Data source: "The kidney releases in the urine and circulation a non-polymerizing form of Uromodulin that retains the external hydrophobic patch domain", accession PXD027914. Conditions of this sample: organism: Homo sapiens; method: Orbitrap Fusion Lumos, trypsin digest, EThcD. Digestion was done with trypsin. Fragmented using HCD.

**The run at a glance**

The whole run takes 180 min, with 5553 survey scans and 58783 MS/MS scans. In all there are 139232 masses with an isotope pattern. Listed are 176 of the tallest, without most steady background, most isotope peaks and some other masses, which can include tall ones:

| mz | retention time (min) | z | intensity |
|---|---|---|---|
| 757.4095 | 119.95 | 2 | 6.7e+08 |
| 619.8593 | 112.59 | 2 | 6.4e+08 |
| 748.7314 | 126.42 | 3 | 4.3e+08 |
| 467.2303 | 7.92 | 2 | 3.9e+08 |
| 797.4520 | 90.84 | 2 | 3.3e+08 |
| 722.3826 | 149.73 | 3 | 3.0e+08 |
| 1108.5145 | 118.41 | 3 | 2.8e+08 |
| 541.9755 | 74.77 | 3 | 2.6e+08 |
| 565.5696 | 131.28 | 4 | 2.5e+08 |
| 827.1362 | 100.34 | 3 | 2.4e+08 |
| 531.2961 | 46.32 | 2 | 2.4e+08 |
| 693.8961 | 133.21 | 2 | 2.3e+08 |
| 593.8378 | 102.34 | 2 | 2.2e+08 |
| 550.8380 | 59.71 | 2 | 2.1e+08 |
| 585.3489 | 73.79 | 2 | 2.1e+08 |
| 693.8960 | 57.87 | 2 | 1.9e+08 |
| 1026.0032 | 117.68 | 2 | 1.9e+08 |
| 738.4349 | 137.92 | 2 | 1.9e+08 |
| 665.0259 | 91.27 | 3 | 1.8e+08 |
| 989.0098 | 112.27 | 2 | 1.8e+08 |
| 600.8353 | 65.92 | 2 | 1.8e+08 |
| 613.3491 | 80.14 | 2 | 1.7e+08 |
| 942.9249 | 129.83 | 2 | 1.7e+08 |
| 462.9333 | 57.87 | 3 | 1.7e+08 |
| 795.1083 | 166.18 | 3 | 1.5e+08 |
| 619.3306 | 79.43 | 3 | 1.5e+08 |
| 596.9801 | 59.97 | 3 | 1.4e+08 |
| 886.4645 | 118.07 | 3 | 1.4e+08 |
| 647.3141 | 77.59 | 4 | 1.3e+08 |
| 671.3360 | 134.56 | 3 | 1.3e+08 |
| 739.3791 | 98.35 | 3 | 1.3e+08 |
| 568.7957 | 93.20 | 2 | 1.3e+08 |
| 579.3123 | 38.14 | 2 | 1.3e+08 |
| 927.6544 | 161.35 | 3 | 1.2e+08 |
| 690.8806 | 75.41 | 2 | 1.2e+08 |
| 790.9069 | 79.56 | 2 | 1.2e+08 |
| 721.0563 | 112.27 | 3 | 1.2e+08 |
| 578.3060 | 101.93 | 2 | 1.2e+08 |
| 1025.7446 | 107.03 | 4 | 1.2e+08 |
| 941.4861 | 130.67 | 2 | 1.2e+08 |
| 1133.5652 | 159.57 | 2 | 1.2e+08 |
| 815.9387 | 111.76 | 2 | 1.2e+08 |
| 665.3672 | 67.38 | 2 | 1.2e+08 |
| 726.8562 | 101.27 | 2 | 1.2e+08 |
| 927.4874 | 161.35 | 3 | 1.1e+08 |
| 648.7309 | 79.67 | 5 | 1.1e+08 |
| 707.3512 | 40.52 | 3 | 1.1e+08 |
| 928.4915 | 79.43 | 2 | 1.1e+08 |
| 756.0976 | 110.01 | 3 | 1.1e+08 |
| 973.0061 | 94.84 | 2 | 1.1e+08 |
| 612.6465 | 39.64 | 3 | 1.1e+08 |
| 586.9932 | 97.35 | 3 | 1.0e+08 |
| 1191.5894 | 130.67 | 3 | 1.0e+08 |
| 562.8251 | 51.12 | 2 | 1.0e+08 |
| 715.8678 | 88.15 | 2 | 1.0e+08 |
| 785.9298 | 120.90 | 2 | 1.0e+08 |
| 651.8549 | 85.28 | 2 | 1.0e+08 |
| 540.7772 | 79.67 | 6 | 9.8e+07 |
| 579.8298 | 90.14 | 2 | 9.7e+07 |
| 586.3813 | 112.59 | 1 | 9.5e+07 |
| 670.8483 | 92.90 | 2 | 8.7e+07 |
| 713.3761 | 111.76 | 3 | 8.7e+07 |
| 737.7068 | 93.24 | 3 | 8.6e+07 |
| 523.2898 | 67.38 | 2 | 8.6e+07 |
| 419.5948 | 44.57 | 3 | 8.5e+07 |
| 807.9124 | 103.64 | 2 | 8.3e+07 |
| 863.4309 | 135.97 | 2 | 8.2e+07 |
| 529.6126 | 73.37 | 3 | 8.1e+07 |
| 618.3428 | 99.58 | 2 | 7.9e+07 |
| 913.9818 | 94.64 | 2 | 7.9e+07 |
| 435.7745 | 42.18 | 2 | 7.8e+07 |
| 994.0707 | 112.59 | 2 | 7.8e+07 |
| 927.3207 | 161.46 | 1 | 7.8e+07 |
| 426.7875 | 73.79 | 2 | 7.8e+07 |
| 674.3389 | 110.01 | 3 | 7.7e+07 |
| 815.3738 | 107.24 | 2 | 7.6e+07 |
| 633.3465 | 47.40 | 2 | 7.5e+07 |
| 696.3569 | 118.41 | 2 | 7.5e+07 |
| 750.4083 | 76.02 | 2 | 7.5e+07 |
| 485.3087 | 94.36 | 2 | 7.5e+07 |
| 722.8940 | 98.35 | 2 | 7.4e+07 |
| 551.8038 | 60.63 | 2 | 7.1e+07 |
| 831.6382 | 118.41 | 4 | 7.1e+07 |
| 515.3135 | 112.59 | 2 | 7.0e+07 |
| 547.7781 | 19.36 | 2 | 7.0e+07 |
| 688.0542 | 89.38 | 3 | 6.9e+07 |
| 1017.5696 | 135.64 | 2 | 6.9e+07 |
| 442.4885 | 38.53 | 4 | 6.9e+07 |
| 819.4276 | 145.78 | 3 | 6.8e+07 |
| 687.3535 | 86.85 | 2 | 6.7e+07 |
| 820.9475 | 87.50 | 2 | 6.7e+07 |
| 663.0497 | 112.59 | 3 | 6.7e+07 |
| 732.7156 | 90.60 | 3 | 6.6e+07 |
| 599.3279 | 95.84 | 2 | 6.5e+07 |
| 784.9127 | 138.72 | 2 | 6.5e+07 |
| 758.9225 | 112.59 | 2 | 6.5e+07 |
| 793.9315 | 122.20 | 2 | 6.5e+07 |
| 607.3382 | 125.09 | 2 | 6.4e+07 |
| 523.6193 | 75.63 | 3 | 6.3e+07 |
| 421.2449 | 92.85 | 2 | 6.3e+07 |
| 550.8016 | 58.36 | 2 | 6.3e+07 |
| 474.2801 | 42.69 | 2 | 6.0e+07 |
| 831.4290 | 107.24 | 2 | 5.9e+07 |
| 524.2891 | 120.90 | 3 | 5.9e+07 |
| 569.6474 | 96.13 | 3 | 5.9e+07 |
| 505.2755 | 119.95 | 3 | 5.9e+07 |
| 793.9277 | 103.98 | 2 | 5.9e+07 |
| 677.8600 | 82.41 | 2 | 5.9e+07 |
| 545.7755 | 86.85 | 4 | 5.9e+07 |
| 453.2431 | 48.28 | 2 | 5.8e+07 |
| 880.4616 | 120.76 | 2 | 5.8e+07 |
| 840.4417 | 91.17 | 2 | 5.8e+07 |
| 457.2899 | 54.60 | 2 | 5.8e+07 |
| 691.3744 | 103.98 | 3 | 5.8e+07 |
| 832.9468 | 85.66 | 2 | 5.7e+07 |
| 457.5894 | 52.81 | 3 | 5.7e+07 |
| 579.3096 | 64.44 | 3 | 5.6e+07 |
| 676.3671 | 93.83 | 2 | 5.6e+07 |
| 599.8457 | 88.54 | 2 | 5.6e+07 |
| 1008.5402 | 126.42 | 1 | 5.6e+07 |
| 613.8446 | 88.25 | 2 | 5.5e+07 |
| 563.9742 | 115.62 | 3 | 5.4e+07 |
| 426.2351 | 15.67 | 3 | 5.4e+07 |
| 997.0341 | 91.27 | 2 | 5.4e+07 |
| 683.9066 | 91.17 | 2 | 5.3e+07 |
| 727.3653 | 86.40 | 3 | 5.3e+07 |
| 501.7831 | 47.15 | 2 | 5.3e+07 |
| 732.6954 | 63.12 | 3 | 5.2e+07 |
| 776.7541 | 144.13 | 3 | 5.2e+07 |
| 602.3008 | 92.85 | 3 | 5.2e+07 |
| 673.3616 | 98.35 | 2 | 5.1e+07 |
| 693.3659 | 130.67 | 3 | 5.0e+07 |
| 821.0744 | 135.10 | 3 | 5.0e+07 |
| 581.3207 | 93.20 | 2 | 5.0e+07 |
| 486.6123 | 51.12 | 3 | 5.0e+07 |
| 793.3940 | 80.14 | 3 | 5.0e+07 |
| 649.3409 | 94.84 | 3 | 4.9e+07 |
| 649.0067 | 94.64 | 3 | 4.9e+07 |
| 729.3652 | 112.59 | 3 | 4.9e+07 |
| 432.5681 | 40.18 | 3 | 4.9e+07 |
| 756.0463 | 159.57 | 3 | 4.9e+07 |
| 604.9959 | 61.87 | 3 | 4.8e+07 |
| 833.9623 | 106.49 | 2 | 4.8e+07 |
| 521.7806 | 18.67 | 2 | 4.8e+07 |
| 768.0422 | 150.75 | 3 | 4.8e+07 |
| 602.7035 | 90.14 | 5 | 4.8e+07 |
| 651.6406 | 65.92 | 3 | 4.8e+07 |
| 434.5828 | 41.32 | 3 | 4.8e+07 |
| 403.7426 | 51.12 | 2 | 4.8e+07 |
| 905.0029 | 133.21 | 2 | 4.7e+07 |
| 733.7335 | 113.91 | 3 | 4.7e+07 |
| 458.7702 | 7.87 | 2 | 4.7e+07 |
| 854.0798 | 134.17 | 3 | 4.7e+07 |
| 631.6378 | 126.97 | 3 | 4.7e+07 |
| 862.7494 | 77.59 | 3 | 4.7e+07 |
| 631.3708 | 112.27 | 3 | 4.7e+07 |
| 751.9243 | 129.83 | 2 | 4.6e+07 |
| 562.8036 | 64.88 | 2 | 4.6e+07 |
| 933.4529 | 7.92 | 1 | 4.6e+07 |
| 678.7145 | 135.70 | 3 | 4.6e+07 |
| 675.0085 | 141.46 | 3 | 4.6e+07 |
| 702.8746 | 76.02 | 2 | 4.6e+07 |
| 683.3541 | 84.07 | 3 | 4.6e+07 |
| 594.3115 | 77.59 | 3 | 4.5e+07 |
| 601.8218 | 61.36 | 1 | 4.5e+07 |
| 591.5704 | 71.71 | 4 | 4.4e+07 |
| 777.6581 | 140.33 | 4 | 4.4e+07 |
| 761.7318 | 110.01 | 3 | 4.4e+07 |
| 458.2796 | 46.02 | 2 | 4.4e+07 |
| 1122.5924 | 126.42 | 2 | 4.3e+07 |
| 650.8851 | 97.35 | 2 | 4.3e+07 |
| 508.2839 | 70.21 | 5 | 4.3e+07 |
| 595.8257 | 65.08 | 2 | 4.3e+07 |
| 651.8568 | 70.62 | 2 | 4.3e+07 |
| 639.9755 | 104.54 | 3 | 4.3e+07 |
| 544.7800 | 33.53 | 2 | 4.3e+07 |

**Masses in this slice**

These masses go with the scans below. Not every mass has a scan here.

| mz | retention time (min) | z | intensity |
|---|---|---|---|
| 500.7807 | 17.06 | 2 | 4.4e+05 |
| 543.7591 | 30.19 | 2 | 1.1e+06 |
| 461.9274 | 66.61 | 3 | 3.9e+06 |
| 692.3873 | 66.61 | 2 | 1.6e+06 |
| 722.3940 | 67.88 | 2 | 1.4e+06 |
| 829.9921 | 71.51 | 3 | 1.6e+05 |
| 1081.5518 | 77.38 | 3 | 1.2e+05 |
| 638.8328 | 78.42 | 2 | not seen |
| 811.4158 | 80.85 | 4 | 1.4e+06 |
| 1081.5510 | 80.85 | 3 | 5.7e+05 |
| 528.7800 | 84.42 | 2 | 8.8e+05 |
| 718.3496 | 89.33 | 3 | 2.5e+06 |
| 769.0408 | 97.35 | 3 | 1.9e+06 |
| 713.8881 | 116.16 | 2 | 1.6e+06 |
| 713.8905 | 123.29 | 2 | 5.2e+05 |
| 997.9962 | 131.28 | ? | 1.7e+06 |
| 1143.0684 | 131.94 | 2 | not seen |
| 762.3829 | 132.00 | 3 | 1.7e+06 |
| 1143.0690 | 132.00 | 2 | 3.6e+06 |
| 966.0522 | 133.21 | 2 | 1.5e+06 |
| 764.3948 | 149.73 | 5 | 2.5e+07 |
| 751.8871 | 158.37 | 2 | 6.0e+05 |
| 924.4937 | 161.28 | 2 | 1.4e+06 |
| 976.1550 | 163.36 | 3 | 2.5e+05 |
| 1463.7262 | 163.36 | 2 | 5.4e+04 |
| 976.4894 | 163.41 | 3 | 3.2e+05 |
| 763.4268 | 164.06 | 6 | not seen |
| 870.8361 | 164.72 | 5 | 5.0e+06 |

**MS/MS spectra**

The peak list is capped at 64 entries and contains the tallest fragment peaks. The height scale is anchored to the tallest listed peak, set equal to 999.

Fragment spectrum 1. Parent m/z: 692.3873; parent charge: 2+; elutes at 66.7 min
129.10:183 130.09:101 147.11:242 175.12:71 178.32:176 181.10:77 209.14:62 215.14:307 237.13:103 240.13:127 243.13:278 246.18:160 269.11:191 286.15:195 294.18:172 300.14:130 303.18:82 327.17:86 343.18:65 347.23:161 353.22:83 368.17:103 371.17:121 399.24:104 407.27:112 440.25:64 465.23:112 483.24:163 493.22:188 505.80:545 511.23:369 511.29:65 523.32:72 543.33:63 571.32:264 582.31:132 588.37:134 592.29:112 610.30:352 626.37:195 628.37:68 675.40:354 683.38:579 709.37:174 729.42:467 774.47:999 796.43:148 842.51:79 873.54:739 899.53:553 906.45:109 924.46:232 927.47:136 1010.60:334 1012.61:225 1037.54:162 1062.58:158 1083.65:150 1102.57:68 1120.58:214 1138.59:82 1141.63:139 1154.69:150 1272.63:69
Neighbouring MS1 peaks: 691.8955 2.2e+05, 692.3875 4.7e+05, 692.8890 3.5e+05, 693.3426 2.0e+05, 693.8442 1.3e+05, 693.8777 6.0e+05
Call: EIMHVVSGALTVK [99%]
Fragment annotation: 774.47 y8, 873.54 y9, 683.38 prec-H2O++, 505.80 y10++, 511.23 b4, 675.40 y7, 610.30 b5, 1010.60 y10, 215.14 a2, 243.13 b2, 571.32 y11++, 147.11 y1, 924.46 b9, 1120.58 b11-H2O, 269.11 internal-MH, 493.22 b4-H2O, 129.10 y1-H2O, 709.37 b6, 483.24 a4, 1037.54 b10, 347.23 y3, 246.18 y2, 1141.63 y11, 588.37 y6, 582.31 a5, 592.29 b5-H2O, 906.45 b9-H2O, 237.13 internal-HV, 368.17 internal-MHV, 130.09 y1-NH3, 1138.59 b11, 209.14 internal-HV-CO

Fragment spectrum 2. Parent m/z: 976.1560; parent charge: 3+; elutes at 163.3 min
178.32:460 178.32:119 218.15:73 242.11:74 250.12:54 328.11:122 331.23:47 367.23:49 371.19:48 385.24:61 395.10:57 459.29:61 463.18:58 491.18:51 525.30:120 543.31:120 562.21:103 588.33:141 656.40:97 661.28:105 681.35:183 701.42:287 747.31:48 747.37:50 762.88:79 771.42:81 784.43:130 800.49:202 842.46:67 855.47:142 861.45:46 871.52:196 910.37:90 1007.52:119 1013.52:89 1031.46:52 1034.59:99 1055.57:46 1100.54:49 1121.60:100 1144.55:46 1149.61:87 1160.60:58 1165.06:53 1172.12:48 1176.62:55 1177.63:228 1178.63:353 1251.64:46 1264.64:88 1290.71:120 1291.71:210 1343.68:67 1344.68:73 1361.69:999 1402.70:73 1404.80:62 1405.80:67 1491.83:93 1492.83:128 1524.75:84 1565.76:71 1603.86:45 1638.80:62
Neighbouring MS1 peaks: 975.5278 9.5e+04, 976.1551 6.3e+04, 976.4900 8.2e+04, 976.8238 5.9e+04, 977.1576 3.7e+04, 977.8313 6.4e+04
Call: LGLTSAIDAGGGFQNYPDDYAVIEQLAK [99%]
Fragment annotation: 1361.69 y12, 701.42 y6, 800.49 y7, 871.52 y8, 681.35 y12++, 588.33 y5, 328.11 internal-PDD, 525.30 b6-H2O, 543.31 b6, 661.28 internal-PDDYAV, 562.21 internal-PDDYA, 1034.59 y9, 656.40 b7, 1013.52 b12, 1264.64 y11, 1149.61 y10, 1524.75 y13, 771.42 b8, 762.88 y13++, 1344.68 y12-NH3, 218.15 y2, 1402.70 b15, 1565.76 b16, 842.46 b9, 1343.68 y12-H2O, 1638.80 y14, 459.29 y4, 385.24 b4, 1160.60 b13, 491.18 internal-YPDD, 367.23 b4-H2O, 371.19 internal-IEQ, 331.23 y3

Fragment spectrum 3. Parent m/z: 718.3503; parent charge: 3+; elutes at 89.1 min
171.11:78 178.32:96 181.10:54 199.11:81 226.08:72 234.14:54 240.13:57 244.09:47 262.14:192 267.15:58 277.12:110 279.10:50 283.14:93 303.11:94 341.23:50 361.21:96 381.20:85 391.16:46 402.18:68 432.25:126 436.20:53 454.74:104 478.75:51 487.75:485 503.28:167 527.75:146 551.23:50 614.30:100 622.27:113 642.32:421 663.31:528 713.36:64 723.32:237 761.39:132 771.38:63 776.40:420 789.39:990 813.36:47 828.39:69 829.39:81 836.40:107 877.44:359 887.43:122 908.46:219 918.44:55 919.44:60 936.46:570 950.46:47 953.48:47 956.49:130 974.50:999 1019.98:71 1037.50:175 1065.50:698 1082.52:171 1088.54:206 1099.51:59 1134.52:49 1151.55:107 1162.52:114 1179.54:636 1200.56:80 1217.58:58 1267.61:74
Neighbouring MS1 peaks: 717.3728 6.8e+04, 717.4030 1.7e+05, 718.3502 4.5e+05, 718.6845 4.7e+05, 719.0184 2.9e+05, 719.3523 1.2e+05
Call: AIRDGEFFENPTIC(cam)AAVDK [99%]
Fragment annotation: 974.50 y9, 789.39 b7, 1065.50 b9, 1179.54 b10, 936.46 b8, 663.31 y6, 487.75 y9++, 642.32 b6, 776.40 y7, 877.44 y8, 908.46 a8, 1088.54 y10, 262.14 y2, 1037.50 a9, 503.28 y5, 761.39 a7, 956.49 y9-H2O, 432.25 y4, 1162.52 b10-NH3, 277.12 internal-EF, 1151.55 a10, 614.30 internal-PTIC(cam)AA, 361.21 y3, 303.11 internal-C(cam)AA, 199.11 internal-PT, 1200.56 y11-NH3, 171.11 internal-AV, 226.08 internal-EN-H2O, 402.18 internal-C(cam)AAV, 771.38 b7-H2O, 919.44 b8-NH3, 1217.58 y11, 181.10 internal-PT-H2O, 478.75 y9-H2O++, 341.23 b3, 244.09 internal-EN, 391.16 internal-FEN

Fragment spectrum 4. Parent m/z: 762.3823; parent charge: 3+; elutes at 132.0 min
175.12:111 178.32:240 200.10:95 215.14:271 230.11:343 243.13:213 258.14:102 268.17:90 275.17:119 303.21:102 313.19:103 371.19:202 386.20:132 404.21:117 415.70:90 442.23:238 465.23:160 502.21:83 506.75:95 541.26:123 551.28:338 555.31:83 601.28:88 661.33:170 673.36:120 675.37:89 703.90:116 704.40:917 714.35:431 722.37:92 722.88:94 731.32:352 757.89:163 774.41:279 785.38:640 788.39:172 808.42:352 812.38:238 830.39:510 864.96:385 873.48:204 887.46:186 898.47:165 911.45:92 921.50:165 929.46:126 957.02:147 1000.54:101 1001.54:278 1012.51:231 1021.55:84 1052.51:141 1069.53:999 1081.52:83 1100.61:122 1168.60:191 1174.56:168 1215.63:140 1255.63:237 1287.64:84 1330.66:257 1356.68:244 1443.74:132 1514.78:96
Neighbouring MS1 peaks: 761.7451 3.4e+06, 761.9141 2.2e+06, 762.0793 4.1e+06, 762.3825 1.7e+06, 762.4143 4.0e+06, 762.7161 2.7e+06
Call: unassigned

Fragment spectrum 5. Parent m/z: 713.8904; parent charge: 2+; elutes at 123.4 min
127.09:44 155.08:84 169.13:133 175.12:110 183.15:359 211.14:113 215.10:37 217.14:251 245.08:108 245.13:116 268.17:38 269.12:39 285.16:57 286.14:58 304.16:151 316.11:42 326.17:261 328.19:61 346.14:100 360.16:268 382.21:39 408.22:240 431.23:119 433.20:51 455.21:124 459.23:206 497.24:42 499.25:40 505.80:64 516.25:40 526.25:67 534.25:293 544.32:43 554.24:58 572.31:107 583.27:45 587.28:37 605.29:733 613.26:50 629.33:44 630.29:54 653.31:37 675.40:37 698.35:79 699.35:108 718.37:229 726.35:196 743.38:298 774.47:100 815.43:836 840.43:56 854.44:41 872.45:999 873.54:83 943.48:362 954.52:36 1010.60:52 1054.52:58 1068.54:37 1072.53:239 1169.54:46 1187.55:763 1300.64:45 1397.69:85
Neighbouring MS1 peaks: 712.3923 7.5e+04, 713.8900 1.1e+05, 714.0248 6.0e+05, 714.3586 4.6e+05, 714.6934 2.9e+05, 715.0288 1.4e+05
Call: (carb)-EIMHVVSGALTVK [30%]
Fragment annotation: 774.47 y8, 873.54 y9, 505.80 y10++, 286.14 b2, 554.24 b4, 1010.60 y10, 675.40 y7, 653.31 b5

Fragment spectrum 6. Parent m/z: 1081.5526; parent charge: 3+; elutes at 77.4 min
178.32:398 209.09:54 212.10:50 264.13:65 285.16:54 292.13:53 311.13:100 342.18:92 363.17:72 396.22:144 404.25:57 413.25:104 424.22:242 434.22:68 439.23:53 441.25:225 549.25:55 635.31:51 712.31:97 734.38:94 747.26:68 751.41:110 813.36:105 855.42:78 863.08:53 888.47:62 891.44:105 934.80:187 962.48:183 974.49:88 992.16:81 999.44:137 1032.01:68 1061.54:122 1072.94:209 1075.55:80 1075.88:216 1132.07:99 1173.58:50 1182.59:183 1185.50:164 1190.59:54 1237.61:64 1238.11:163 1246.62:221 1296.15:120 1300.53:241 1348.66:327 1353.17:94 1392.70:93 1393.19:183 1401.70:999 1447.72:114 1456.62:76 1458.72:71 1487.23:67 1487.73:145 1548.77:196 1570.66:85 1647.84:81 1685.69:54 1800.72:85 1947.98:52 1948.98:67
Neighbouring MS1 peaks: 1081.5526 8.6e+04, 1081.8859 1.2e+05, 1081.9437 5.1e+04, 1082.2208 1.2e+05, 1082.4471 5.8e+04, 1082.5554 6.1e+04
Call: VGLGNPNVQTTVDGDKVTVTGEVATQEEKEK [99%]
Fragment annotation: 1401.70 y26++, 1348.66 y12, 424.22 b5-NH3, 441.25 b5, 1246.62 y23++, 1075.88 prec-NH3+++, 1548.77 y14, 1393.19 y26-NH3++, 962.48 y8, 1182.59 y22++, 1238.11 y23-NH3++, 1487.73 y28++ isotope, 1061.54 y9, 1296.15 y24++, 1447.72 y13, 751.41 b8, 891.44 y7, 413.25 a5, 1132.07 y21++, 1353.17 y25++, 734.38 b8-NH3, 1392.70 y26-H2O++, 342.18 internal-NVQ, 974.49 y18++, 1647.84 y15, 1075.55 prec-H2O+++, 1458.72 y27++, 1032.01 y19++, 1948.98 y18 isotope, 1487.23 y28++, 1237.61 y23-H2O++, 888.47 y16++, 404.25 y3, 285.16 internal-LGN, 1190.59 y10, 439.23 internal-PNVQ, 1947.98 y18, 635.31 b7-NH3, 212.10 internal-NP

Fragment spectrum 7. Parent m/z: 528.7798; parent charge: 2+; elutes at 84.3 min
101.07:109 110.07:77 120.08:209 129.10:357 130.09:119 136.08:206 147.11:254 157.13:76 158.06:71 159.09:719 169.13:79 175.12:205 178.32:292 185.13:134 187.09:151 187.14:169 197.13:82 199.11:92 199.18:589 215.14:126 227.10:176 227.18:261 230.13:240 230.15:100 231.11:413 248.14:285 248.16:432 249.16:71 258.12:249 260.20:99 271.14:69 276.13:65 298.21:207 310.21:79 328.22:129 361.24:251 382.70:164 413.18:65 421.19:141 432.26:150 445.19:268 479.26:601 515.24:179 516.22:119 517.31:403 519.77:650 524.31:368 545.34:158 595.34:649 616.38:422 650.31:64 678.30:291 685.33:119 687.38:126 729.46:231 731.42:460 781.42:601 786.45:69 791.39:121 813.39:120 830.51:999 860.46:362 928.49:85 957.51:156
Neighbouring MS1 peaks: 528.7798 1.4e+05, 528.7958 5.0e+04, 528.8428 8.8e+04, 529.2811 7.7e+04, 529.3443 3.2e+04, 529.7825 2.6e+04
Call: QFWAYLTK [99%]
Fragment annotation: 159.09 imm(W), 519.77 prec-H2O++, 595.34 y5, 781.42 y6, 248.16 y2, 524.31 y4, 129.10 y1-H2O, 678.30 b5-H2O, 248.14 a2, 445.19 b3-NH3, 147.11 y1, 361.24 y3, 258.12 b2-H2O, 120.08 imm(F), 136.08 imm(Y), 515.24 b4-H2O, 187.14 internal-LT-CO, 382.70 y6-NH3++, 421.19 internal-WAY, 215.14 internal-LT, 791.39 b6-H2O, 516.22 b4-NH3, 130.09 y1-NH3, 101.07 a1, 230.15 y2-H2O, 928.49 y7, 197.13 internal-LT-H2O, 276.13 b2

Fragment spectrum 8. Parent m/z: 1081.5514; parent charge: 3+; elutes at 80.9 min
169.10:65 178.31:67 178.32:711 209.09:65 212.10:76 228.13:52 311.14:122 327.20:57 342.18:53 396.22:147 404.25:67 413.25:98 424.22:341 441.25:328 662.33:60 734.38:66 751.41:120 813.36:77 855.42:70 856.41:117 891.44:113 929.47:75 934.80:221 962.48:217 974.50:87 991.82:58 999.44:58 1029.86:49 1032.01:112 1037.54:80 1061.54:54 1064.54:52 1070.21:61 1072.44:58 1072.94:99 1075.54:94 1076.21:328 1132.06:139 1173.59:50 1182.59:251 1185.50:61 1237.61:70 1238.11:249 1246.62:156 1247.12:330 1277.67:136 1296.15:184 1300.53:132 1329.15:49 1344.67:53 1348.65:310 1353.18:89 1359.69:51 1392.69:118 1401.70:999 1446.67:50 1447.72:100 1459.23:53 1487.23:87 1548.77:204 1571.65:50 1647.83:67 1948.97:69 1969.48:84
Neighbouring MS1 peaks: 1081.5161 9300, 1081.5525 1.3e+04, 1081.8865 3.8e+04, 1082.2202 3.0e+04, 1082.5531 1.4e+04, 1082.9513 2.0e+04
The same precursor as scan 6, but 3 min later. Shared peaks include that scan's y19++, y21++, y22++, y23++, y24++, y25++, y26++ and y28++.
Call: VGLGNPNVQTTVDGDKVTVTGEVATQEEKEK [99%]
Fragment annotation: 1401.70 y26++, 424.22 b5-NH3, 1247.12 y23++ isotope, 441.25 b5, 1348.65 y12, 1182.59 y22++, 1238.11 y23-NH3++, 962.48 y8, 1548.77 y14, 1296.15 y24++, 1246.62 y23++, 1132.06 y21++, 751.41 b8, 1392.69 y26-H2O++, 891.44 y7, 1032.01 y19++, 1447.72 y13, 413.25 a5, 1075.54 prec-H2O+++, 1353.18 y25++, 1487.23 y28++, 974.50 y18++, 212.10 internal-NP, 1237.61 y23-H2O++, 404.25 y3, 1647.83 y15, 734.38 b8-NH3, 662.33 y5, 991.82 y28+++, 327.20 b4, 1061.54 y9, 342.18 internal-NVQ, 1344.67 y25-NH3++, 1064.54 b11-NH3, 228.13 internal-VQ

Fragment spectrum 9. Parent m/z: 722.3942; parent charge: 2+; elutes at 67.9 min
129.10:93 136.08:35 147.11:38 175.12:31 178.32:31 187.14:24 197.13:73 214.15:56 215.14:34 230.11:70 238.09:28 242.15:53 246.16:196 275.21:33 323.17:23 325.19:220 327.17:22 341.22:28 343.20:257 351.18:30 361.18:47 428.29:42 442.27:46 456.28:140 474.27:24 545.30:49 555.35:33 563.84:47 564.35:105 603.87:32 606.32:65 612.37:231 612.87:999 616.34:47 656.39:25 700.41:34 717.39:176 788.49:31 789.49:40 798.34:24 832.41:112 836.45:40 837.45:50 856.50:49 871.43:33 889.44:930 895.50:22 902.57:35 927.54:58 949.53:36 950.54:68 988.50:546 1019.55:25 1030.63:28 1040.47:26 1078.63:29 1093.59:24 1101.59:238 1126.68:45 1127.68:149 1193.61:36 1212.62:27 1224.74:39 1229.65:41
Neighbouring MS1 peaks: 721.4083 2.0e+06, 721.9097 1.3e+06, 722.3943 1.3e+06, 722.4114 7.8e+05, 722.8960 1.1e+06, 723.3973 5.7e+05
Call: LTQLVGDTAAIDAR [99%]
Fragment annotation: 889.44 y9, 988.50 y10, 343.20 b3, 1101.59 y11, 612.37 b6, 325.19 b3-H2O, 246.16 y2, 717.39 y7, 456.28 b4, 832.41 y8, 197.13 b2-H2O, 230.11 internal-TQ, 606.32 y12-H2O++, 214.15 internal-QL-CO, 242.15 internal-QL, 545.30 y5, 361.18 y3, 616.34 y6, 442.27 internal-TQLV, 428.29 a4, 1229.65 y12, 215.14 b2, 871.43 y9-H2O, 555.35 b5, 175.12 y1, 341.22 internal-QLV, 1212.62 y12-NH3, 187.14 a2, 474.27 y4

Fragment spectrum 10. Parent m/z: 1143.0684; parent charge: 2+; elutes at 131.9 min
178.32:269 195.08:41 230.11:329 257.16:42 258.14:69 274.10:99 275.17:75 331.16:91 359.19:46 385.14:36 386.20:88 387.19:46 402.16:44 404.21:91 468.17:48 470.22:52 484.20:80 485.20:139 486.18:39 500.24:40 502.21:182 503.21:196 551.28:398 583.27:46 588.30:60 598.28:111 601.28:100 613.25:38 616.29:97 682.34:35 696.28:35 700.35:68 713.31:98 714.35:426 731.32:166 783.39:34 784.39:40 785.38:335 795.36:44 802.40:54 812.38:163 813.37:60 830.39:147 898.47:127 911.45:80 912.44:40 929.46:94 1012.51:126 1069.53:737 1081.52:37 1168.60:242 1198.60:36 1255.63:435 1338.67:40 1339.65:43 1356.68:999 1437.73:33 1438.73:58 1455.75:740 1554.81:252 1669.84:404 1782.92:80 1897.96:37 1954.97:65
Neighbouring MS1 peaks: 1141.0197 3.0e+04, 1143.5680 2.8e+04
Call: not identified

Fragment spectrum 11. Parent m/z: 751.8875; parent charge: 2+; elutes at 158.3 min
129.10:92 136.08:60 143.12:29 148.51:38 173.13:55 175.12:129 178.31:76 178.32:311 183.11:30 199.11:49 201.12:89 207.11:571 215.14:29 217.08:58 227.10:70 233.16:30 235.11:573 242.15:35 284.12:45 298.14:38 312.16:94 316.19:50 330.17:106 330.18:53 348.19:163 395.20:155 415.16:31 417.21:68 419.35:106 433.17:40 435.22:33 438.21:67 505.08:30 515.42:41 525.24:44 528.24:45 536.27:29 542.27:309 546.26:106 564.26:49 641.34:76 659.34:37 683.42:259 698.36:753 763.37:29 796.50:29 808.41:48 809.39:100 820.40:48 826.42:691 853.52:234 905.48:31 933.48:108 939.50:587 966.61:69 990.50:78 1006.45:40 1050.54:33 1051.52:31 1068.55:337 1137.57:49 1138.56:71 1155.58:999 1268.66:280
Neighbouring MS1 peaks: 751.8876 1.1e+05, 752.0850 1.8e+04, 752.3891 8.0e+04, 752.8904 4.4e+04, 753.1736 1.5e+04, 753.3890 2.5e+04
Call: SFLSELQGVFGYR [99%]
Fragment annotation: 1155.58 y10, 698.36 y6, 826.42 y7, 939.50 y8, 235.11 b2, 207.11 a2, 1068.55 y9, 542.27 y4, 1268.66 y11, 348.19 b3, 395.20 y3, 175.12 y1, 330.17 internal-LSE, 546.26 b5-H2O, 809.39 y7-NH3, 312.16 internal-LSE-H2O, 201.12 internal-LS, 641.34 y5, 1138.56 y10-NH3, 417.21 b4-H2O, 136.08 imm(Y), 217.08 internal-SE, 173.13 internal-LS-CO, 330.18 b3-H2O, 1137.57 y10-H2O, 564.26 b5, 525.24 y4-NH3, 659.34 b6-H2O, 242.15 internal-LQ, 1050.54 y9-H2O, 435.22 b4, 1051.52 y9-NH3, 183.11 internal-LS-H2O, 536.27 a5

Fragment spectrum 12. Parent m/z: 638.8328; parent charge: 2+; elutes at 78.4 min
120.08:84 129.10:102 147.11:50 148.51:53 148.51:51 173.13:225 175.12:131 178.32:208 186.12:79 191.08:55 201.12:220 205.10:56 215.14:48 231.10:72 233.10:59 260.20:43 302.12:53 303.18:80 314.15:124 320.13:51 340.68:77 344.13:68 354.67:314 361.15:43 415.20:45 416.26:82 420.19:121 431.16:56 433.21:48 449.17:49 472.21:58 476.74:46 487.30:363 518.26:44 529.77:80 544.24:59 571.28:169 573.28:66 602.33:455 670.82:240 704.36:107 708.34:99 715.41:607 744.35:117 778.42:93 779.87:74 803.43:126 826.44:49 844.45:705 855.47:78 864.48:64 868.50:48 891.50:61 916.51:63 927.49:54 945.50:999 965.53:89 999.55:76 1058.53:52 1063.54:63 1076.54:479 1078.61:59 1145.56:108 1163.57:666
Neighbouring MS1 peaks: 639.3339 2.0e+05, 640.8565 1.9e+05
Call: ISMTELDAIQR [95%]
Fragment annotation: 945.50 y8, 844.45 y7, 1163.57 y10, 715.41 y6, 1076.54 y9, 602.33 y5, 487.30 y4, 173.13 a2, 201.12 b2, 175.12 y1, 314.15 b3-H2O, 1145.56 y10-H2O, 416.26 y3, 529.77 y9-H2O++, 303.18 y2, 231.10 internal-TE, 573.28 y10-H2O++, 233.10 internal-MT, 544.24 b5-H2O, 205.10 internal-MT-CO, 927.49 y8-H2O, 302.12 internal-SMT-H2O, 1058.53 y9-H2O, 320.13 internal-SMT, 449.17 internal-SMTE, 826.44 y7-H2O, 433.21 b4, 415.20 b4-H2O

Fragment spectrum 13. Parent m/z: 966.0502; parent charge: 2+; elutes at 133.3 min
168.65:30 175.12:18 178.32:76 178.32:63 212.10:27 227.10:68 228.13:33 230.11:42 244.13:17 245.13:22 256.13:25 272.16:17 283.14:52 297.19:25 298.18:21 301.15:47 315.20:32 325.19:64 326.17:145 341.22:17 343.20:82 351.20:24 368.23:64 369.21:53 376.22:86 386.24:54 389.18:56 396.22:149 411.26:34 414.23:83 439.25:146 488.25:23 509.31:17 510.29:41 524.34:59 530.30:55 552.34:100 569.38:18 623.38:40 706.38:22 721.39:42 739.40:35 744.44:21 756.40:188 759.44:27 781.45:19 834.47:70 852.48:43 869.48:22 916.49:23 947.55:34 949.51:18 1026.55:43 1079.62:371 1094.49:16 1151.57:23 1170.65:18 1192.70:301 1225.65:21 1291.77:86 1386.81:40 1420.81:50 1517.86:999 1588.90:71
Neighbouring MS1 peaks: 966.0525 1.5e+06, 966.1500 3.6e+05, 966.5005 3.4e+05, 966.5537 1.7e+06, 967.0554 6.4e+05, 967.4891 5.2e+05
Call: AGTLAPEVLLPIPEAGGVAR [99%]
Fragment annotation: 1517.86 y15, 1079.62 y11, 1192.70 y12, 756.40 y8, 396.22 b5-H2O, 439.25 internal-PEVL, 326.17 internal-PEV, 552.34 internal-PEVLL, 1291.77 y13, 414.23 b5, 343.20 b4, 1588.90 y16, 834.47 b9-H2O, 227.10 internal-PE, 325.19 b4-H2O, 530.30 y6, 386.24 a5, 1420.81 y14, 852.48 b9, 230.11 b3, 721.39 b8-H2O, 739.40 b8, 947.55 b10-H2O, 228.13 internal-GVA, 315.20 a4, 212.10 b3-H2O, 759.44 y15++, 869.48 y9, 175.12 y1, 949.51 y10-NH3, 272.16 internal-GTL

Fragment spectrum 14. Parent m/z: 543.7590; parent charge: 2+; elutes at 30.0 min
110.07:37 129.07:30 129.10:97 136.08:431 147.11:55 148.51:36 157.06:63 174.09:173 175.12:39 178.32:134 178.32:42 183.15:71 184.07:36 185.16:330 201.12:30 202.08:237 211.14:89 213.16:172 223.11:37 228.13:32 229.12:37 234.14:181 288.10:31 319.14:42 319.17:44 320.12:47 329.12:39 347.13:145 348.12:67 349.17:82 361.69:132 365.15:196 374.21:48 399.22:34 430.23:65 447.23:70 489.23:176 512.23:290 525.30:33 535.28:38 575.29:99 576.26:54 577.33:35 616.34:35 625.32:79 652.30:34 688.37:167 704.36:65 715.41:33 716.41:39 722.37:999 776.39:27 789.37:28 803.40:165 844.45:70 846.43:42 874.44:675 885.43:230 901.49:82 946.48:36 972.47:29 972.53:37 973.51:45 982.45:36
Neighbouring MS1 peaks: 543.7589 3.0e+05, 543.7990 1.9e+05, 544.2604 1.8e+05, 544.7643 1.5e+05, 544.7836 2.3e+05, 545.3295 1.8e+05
Call: NSYPIYDSK [99%]
Fragment annotation: 722.37 y6, 136.08 imm(Y), 512.23 y4, 202.08 b2, 885.43 y7, 365.15 b3, 234.14 y2, 489.23 internal-PIYD, 174.09 a2, 347.13 b3-H2O, 361.69 y6++, 129.10 y1-H2O, 211.14 internal-PI, 349.17 y3, 625.32 y5, 183.15 internal-PI-CO, 348.12 b3-NH3, 704.36 y6-H2O, 147.11 y1, 576.26 internal-PIYDS, 374.21 internal-YPI, 184.07 b2-H2O, 972.47 y8
Looks chimeric with: LVADLQQSGR (2+, m/z 543.80): 175.12 y1, 213.16 b2, 319.17 y3, 399.22 b4, 447.23 y4, 575.29 y5, 688.37 y6, 803.40 y7, 874.44 y8, 973.51 y9

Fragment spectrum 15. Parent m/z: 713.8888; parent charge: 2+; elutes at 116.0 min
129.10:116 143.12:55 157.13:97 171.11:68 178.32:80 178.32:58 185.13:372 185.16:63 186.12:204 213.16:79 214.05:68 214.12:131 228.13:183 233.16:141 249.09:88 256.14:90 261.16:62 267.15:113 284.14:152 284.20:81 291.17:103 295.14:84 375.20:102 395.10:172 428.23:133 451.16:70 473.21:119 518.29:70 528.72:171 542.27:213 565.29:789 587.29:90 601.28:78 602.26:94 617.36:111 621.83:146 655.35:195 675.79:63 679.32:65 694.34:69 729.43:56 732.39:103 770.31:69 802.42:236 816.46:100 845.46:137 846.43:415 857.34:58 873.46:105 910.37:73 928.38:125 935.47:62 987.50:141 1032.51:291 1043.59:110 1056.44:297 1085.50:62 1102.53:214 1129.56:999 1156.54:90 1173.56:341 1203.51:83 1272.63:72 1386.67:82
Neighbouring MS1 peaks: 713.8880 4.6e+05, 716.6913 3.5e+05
Call: IALPWNDVETLR [99%]
Fragment annotation: 1129.56 y9, 565.29 y9++, 846.43 y7, 185.13 b2, 1032.51 y8, 621.83 y10++, 617.36 y5, 732.39 y6, 157.13 a2, 518.29 y4
Looks chimeric with: TM(ox)EPHSASAQFFINVADNAFLNHSGK (4+, m/z 713.09): 249.09 b2, 291.17 y3, 428.23 y4, 542.27 y5, 655.35 y6, 770.31 b7, 802.42 y7, 857.34 b8, 873.46 y8, 928.38 b9, 987.50 y9, 1056.44 b10, 1102.53 y10, 1173.56 y11, 1203.51 b11, 1272.63 y12, 1386.67 y13

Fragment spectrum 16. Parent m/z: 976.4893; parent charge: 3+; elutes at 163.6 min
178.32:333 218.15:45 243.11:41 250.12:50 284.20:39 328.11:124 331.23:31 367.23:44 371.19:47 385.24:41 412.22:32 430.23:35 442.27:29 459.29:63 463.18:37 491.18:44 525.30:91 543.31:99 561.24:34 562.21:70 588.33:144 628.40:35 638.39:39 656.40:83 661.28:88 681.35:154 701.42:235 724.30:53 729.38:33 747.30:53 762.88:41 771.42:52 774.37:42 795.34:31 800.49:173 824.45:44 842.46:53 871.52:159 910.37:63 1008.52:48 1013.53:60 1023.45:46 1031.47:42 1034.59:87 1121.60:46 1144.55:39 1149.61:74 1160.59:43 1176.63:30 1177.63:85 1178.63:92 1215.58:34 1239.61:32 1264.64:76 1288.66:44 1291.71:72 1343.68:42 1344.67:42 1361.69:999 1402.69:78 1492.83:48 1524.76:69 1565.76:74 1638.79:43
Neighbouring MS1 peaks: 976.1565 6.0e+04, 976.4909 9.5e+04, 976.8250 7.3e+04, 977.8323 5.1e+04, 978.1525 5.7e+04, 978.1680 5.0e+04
Call: LGLTSAIDAGGGFQNYPDDYAVIEQLAK via the M+1 peak [99%]
Fragment annotation: 1361.69 y12, 701.42 y6, 800.49 y7, 871.52 y8, 681.35 y12++, 588.33 y5, 328.11 internal-PDD, 543.31 b6, 525.30 b6-H2O, 661.28 internal-PDDYAV, 1034.59 y9, 656.40 b7, 1402.69 b15, 1264.64 y11, 1149.61 y10, 1565.76 b16, 562.21 internal-PDDYA, 1524.76 y13, 459.29 y4, 1013.53 b12, 842.46 b9, 771.42 b8, 371.19 internal-IEQ, 218.15 y2, 824.45 b9-H2O, 1288.66 b14, 491.18 internal-YPDD, 367.23 b4-H2O, 1160.59 b13, 1638.79 y14, 1344.67 y12-NH3, 1343.68 y12-H2O, 243.11 internal-QN, 762.88 y13++, 385.24 b4, 638.39 b7-H2O, 284.20 b3, 628.40 a7, 331.23 y3, 442.27 y4-NH3

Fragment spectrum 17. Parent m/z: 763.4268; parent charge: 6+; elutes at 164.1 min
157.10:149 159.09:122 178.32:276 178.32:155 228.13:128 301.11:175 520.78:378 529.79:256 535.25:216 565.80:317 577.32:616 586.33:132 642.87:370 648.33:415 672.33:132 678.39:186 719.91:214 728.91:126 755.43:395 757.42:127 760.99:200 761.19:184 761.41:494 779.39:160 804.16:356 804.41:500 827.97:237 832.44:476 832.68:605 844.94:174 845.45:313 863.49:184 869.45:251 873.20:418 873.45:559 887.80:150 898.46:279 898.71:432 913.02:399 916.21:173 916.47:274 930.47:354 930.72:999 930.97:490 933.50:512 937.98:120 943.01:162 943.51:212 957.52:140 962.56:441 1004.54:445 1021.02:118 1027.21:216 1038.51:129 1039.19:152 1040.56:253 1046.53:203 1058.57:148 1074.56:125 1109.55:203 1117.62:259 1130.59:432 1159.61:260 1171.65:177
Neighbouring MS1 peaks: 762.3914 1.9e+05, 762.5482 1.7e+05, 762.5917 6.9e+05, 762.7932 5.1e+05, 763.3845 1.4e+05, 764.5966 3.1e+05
Call: none found

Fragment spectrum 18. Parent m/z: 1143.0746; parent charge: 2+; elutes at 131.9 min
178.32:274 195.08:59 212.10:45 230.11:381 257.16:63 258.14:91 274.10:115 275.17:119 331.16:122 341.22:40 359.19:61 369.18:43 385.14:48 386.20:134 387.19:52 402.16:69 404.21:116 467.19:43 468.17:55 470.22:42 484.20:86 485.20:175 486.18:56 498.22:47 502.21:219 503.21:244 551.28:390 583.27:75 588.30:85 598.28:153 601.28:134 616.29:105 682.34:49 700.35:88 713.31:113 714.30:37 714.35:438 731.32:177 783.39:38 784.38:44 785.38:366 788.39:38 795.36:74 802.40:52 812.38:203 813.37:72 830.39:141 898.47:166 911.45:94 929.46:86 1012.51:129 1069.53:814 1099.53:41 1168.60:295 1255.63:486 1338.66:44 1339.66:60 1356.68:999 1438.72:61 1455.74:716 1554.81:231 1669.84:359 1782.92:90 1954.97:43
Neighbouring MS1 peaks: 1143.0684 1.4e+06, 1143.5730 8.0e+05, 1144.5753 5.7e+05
Call: no peptide assigned

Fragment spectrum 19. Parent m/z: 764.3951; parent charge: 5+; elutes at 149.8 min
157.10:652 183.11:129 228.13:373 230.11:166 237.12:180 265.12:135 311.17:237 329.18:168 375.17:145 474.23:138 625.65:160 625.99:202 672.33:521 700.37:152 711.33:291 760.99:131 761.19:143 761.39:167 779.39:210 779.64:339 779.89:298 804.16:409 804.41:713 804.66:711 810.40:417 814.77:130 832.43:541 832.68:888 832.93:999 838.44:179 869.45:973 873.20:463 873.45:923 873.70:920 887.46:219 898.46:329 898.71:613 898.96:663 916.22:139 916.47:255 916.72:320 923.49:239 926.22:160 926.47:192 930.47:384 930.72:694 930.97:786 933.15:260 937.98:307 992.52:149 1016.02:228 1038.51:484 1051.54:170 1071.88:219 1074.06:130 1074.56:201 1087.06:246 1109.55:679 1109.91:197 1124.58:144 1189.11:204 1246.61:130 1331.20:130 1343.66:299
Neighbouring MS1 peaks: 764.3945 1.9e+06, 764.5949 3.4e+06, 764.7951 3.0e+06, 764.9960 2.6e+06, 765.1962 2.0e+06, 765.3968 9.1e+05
Call: not identified

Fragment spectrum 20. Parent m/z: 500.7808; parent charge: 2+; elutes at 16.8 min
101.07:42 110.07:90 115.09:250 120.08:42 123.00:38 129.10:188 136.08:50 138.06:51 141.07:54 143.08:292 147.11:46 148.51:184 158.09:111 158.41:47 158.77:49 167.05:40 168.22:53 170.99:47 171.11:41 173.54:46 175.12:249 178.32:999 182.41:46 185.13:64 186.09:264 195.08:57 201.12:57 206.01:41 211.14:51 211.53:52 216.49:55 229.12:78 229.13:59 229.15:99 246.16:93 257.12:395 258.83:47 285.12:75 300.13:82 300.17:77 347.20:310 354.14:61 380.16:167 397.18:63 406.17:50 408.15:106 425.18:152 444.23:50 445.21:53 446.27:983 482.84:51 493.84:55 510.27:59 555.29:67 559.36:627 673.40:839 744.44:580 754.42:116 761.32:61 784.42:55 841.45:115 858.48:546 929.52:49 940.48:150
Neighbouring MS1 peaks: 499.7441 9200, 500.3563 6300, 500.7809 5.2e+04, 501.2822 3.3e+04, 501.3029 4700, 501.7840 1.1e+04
Call: AANANIVTAR [99%]
Fragment annotation: 446.27 y4, 673.40 y6, 559.36 y5, 744.44 y7, 858.48 y8, 257.12 b3, 347.20 y3, 143.08 b2, 186.09 internal-AN, 115.09 a2, 175.12 y1, 425.18 b5-NH3, 841.45 y8-NH3, 158.09 y1-NH3, 246.16 y2, 300.13 internal-NAN, 555.29 b6, 229.13 a3, 201.12 internal-VT, 929.52 y9

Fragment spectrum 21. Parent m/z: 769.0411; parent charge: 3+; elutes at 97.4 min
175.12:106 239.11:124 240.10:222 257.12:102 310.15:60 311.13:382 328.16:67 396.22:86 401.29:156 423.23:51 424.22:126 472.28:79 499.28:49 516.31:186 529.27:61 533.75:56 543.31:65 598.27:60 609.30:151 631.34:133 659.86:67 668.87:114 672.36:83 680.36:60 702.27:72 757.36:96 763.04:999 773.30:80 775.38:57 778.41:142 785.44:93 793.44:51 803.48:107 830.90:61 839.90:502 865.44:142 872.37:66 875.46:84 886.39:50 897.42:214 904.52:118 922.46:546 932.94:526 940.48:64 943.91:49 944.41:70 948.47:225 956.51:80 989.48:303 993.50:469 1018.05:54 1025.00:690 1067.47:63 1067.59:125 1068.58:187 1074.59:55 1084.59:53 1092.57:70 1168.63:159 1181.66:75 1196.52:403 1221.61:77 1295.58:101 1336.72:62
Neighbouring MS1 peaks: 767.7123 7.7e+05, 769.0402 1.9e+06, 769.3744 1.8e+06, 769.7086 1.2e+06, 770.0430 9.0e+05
Call: QQALADERGDEVAGSFDDLIR [99%]
Fragment annotation: 763.04 prec-H2O+++, 1025.00 y19++, 922.46 y8, 932.94 y17++, 839.90 y15++, 993.50 y9, 1196.52 b11-NH3, 311.13 b3-NH3, 989.48 y18++, 240.10 b2-NH3, 897.42 y16++, 516.31 y4, 401.29 y3, 609.30 b6-H2O, 778.41 y6, 865.44 y7, 631.34 y5, 424.22 b4-NH3, 239.11 b2-H2O, 175.12 y1, 257.12 b2, 1295.58 b12-NH3, 1221.61 y11, 944.41 b18-H2O++ isotope, 1092.57 y10, 328.16 b3, 1067.47 b10-NH3, 830.90 y15-H2O++, 310.15 b3-H2O, 598.27 b11-H2O++, 775.38 y14++, 533.75 b10-H2O++, 423.23 b4-H2O, 886.39 b17-H2O++, 943.91 b18-H2O++
Looks chimeric with: SNPATYTGLFTPIR (2+, m/z 769.41): 803.48 y7, 904.52 y8, 1067.59 y9, 1168.63 y10, 1336.72 y12

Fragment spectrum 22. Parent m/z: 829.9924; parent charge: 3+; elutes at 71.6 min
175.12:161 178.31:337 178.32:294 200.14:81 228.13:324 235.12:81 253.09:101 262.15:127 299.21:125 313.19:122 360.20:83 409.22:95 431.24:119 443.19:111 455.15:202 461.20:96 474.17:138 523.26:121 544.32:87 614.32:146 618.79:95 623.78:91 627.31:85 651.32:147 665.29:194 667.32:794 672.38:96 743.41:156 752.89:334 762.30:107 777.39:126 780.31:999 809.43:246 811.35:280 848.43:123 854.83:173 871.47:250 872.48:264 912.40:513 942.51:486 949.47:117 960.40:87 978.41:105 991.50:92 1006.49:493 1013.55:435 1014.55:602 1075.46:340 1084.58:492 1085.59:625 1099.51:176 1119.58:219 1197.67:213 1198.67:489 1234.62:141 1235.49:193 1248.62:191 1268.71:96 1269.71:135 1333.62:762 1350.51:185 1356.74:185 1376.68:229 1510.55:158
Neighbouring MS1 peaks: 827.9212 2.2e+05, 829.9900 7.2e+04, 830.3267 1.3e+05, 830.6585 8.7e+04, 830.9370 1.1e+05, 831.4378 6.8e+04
Call: HDDSPLDPTC(cam)DC(cam)YTC(cam)QNFSR [99%]
Fragment annotation: 780.31 b7, 912.40 y7, 1075.46 y8, 811.35 y6, 455.15 b4, 665.29 b6, 1235.49 y9, 1350.51 y10, 854.83 y13++, 175.12 y1, 1510.55 y11, 651.32 y5, 474.17 internal-DPTC(cam), 262.15 y2, 523.26 y4, 762.30 b7-H2O, 978.41 b9, 253.09 b2, 409.22 y3, 960.40 b9-H2O
Looks chimeric with: SSQSALAAAQAQLANAR (2+, m/z 829.43): 360.20 y3, 431.24 y4, 461.20 b5, 544.32 y5, 672.38 y6, 743.41 y7, 871.47 y8, 942.51 y9, 1013.55 y10, 1084.58 y11, 1197.67 y12, 1268.71 y13

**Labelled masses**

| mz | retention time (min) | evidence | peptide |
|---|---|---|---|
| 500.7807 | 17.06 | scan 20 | AANANIVTAR |
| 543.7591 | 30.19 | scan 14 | NSYPIYDSK |
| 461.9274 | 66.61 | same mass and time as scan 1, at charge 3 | EIMHVVSGALTVK |
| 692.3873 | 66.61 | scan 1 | EIMHVVSGALTVK |
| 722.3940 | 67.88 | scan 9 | LTQLVGDTAAIDAR |
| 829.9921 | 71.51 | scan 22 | HDDSPLDPTC(cam)DC(cam)YTC(cam)QNFSR |
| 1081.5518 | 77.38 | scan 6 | VGLGNPNVQTTVDGDKVTVTGEVATQEEKEK |
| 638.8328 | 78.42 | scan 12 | ISMTELDAIQR |
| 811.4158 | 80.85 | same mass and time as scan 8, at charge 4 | VGLGNPNVQTTVDGDKVTVTGEVATQEEKEK |
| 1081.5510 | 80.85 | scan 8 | VGLGNPNVQTTVDGDKVTVTGEVATQEEKEK |
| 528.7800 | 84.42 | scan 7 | QFWAYLTK |
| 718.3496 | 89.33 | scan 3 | AIRDGEFFENPTIC(cam)AAVDK |
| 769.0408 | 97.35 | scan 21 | QQALADERGDEVAGSFDDLIR |
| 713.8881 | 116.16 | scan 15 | IALPWNDVETLR |
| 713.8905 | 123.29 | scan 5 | (carb)-EIMHVVSGALTVK (only a guess) |
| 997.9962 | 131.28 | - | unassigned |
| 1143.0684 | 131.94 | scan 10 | unassigned |
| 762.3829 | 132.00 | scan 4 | unassigned |
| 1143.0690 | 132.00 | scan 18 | unassigned |
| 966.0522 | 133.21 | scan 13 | AGTLAPEVLLPIPEAGGVAR |
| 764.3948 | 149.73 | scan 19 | unassigned |
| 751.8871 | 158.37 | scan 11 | SFLSELQGVFGYR |
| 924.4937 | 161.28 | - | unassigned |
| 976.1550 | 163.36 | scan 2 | LGLTSAIDAGGGFQNYPDDYAVIEQLAK |
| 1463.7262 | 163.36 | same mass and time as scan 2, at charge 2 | LGLTSAIDAGGGFQNYPDDYAVIEQLAK |
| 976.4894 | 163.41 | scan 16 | LGLTSAIDAGGGFQNYPDDYAVIEQLAK via the M+1 peak |
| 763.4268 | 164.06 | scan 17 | unassigned |
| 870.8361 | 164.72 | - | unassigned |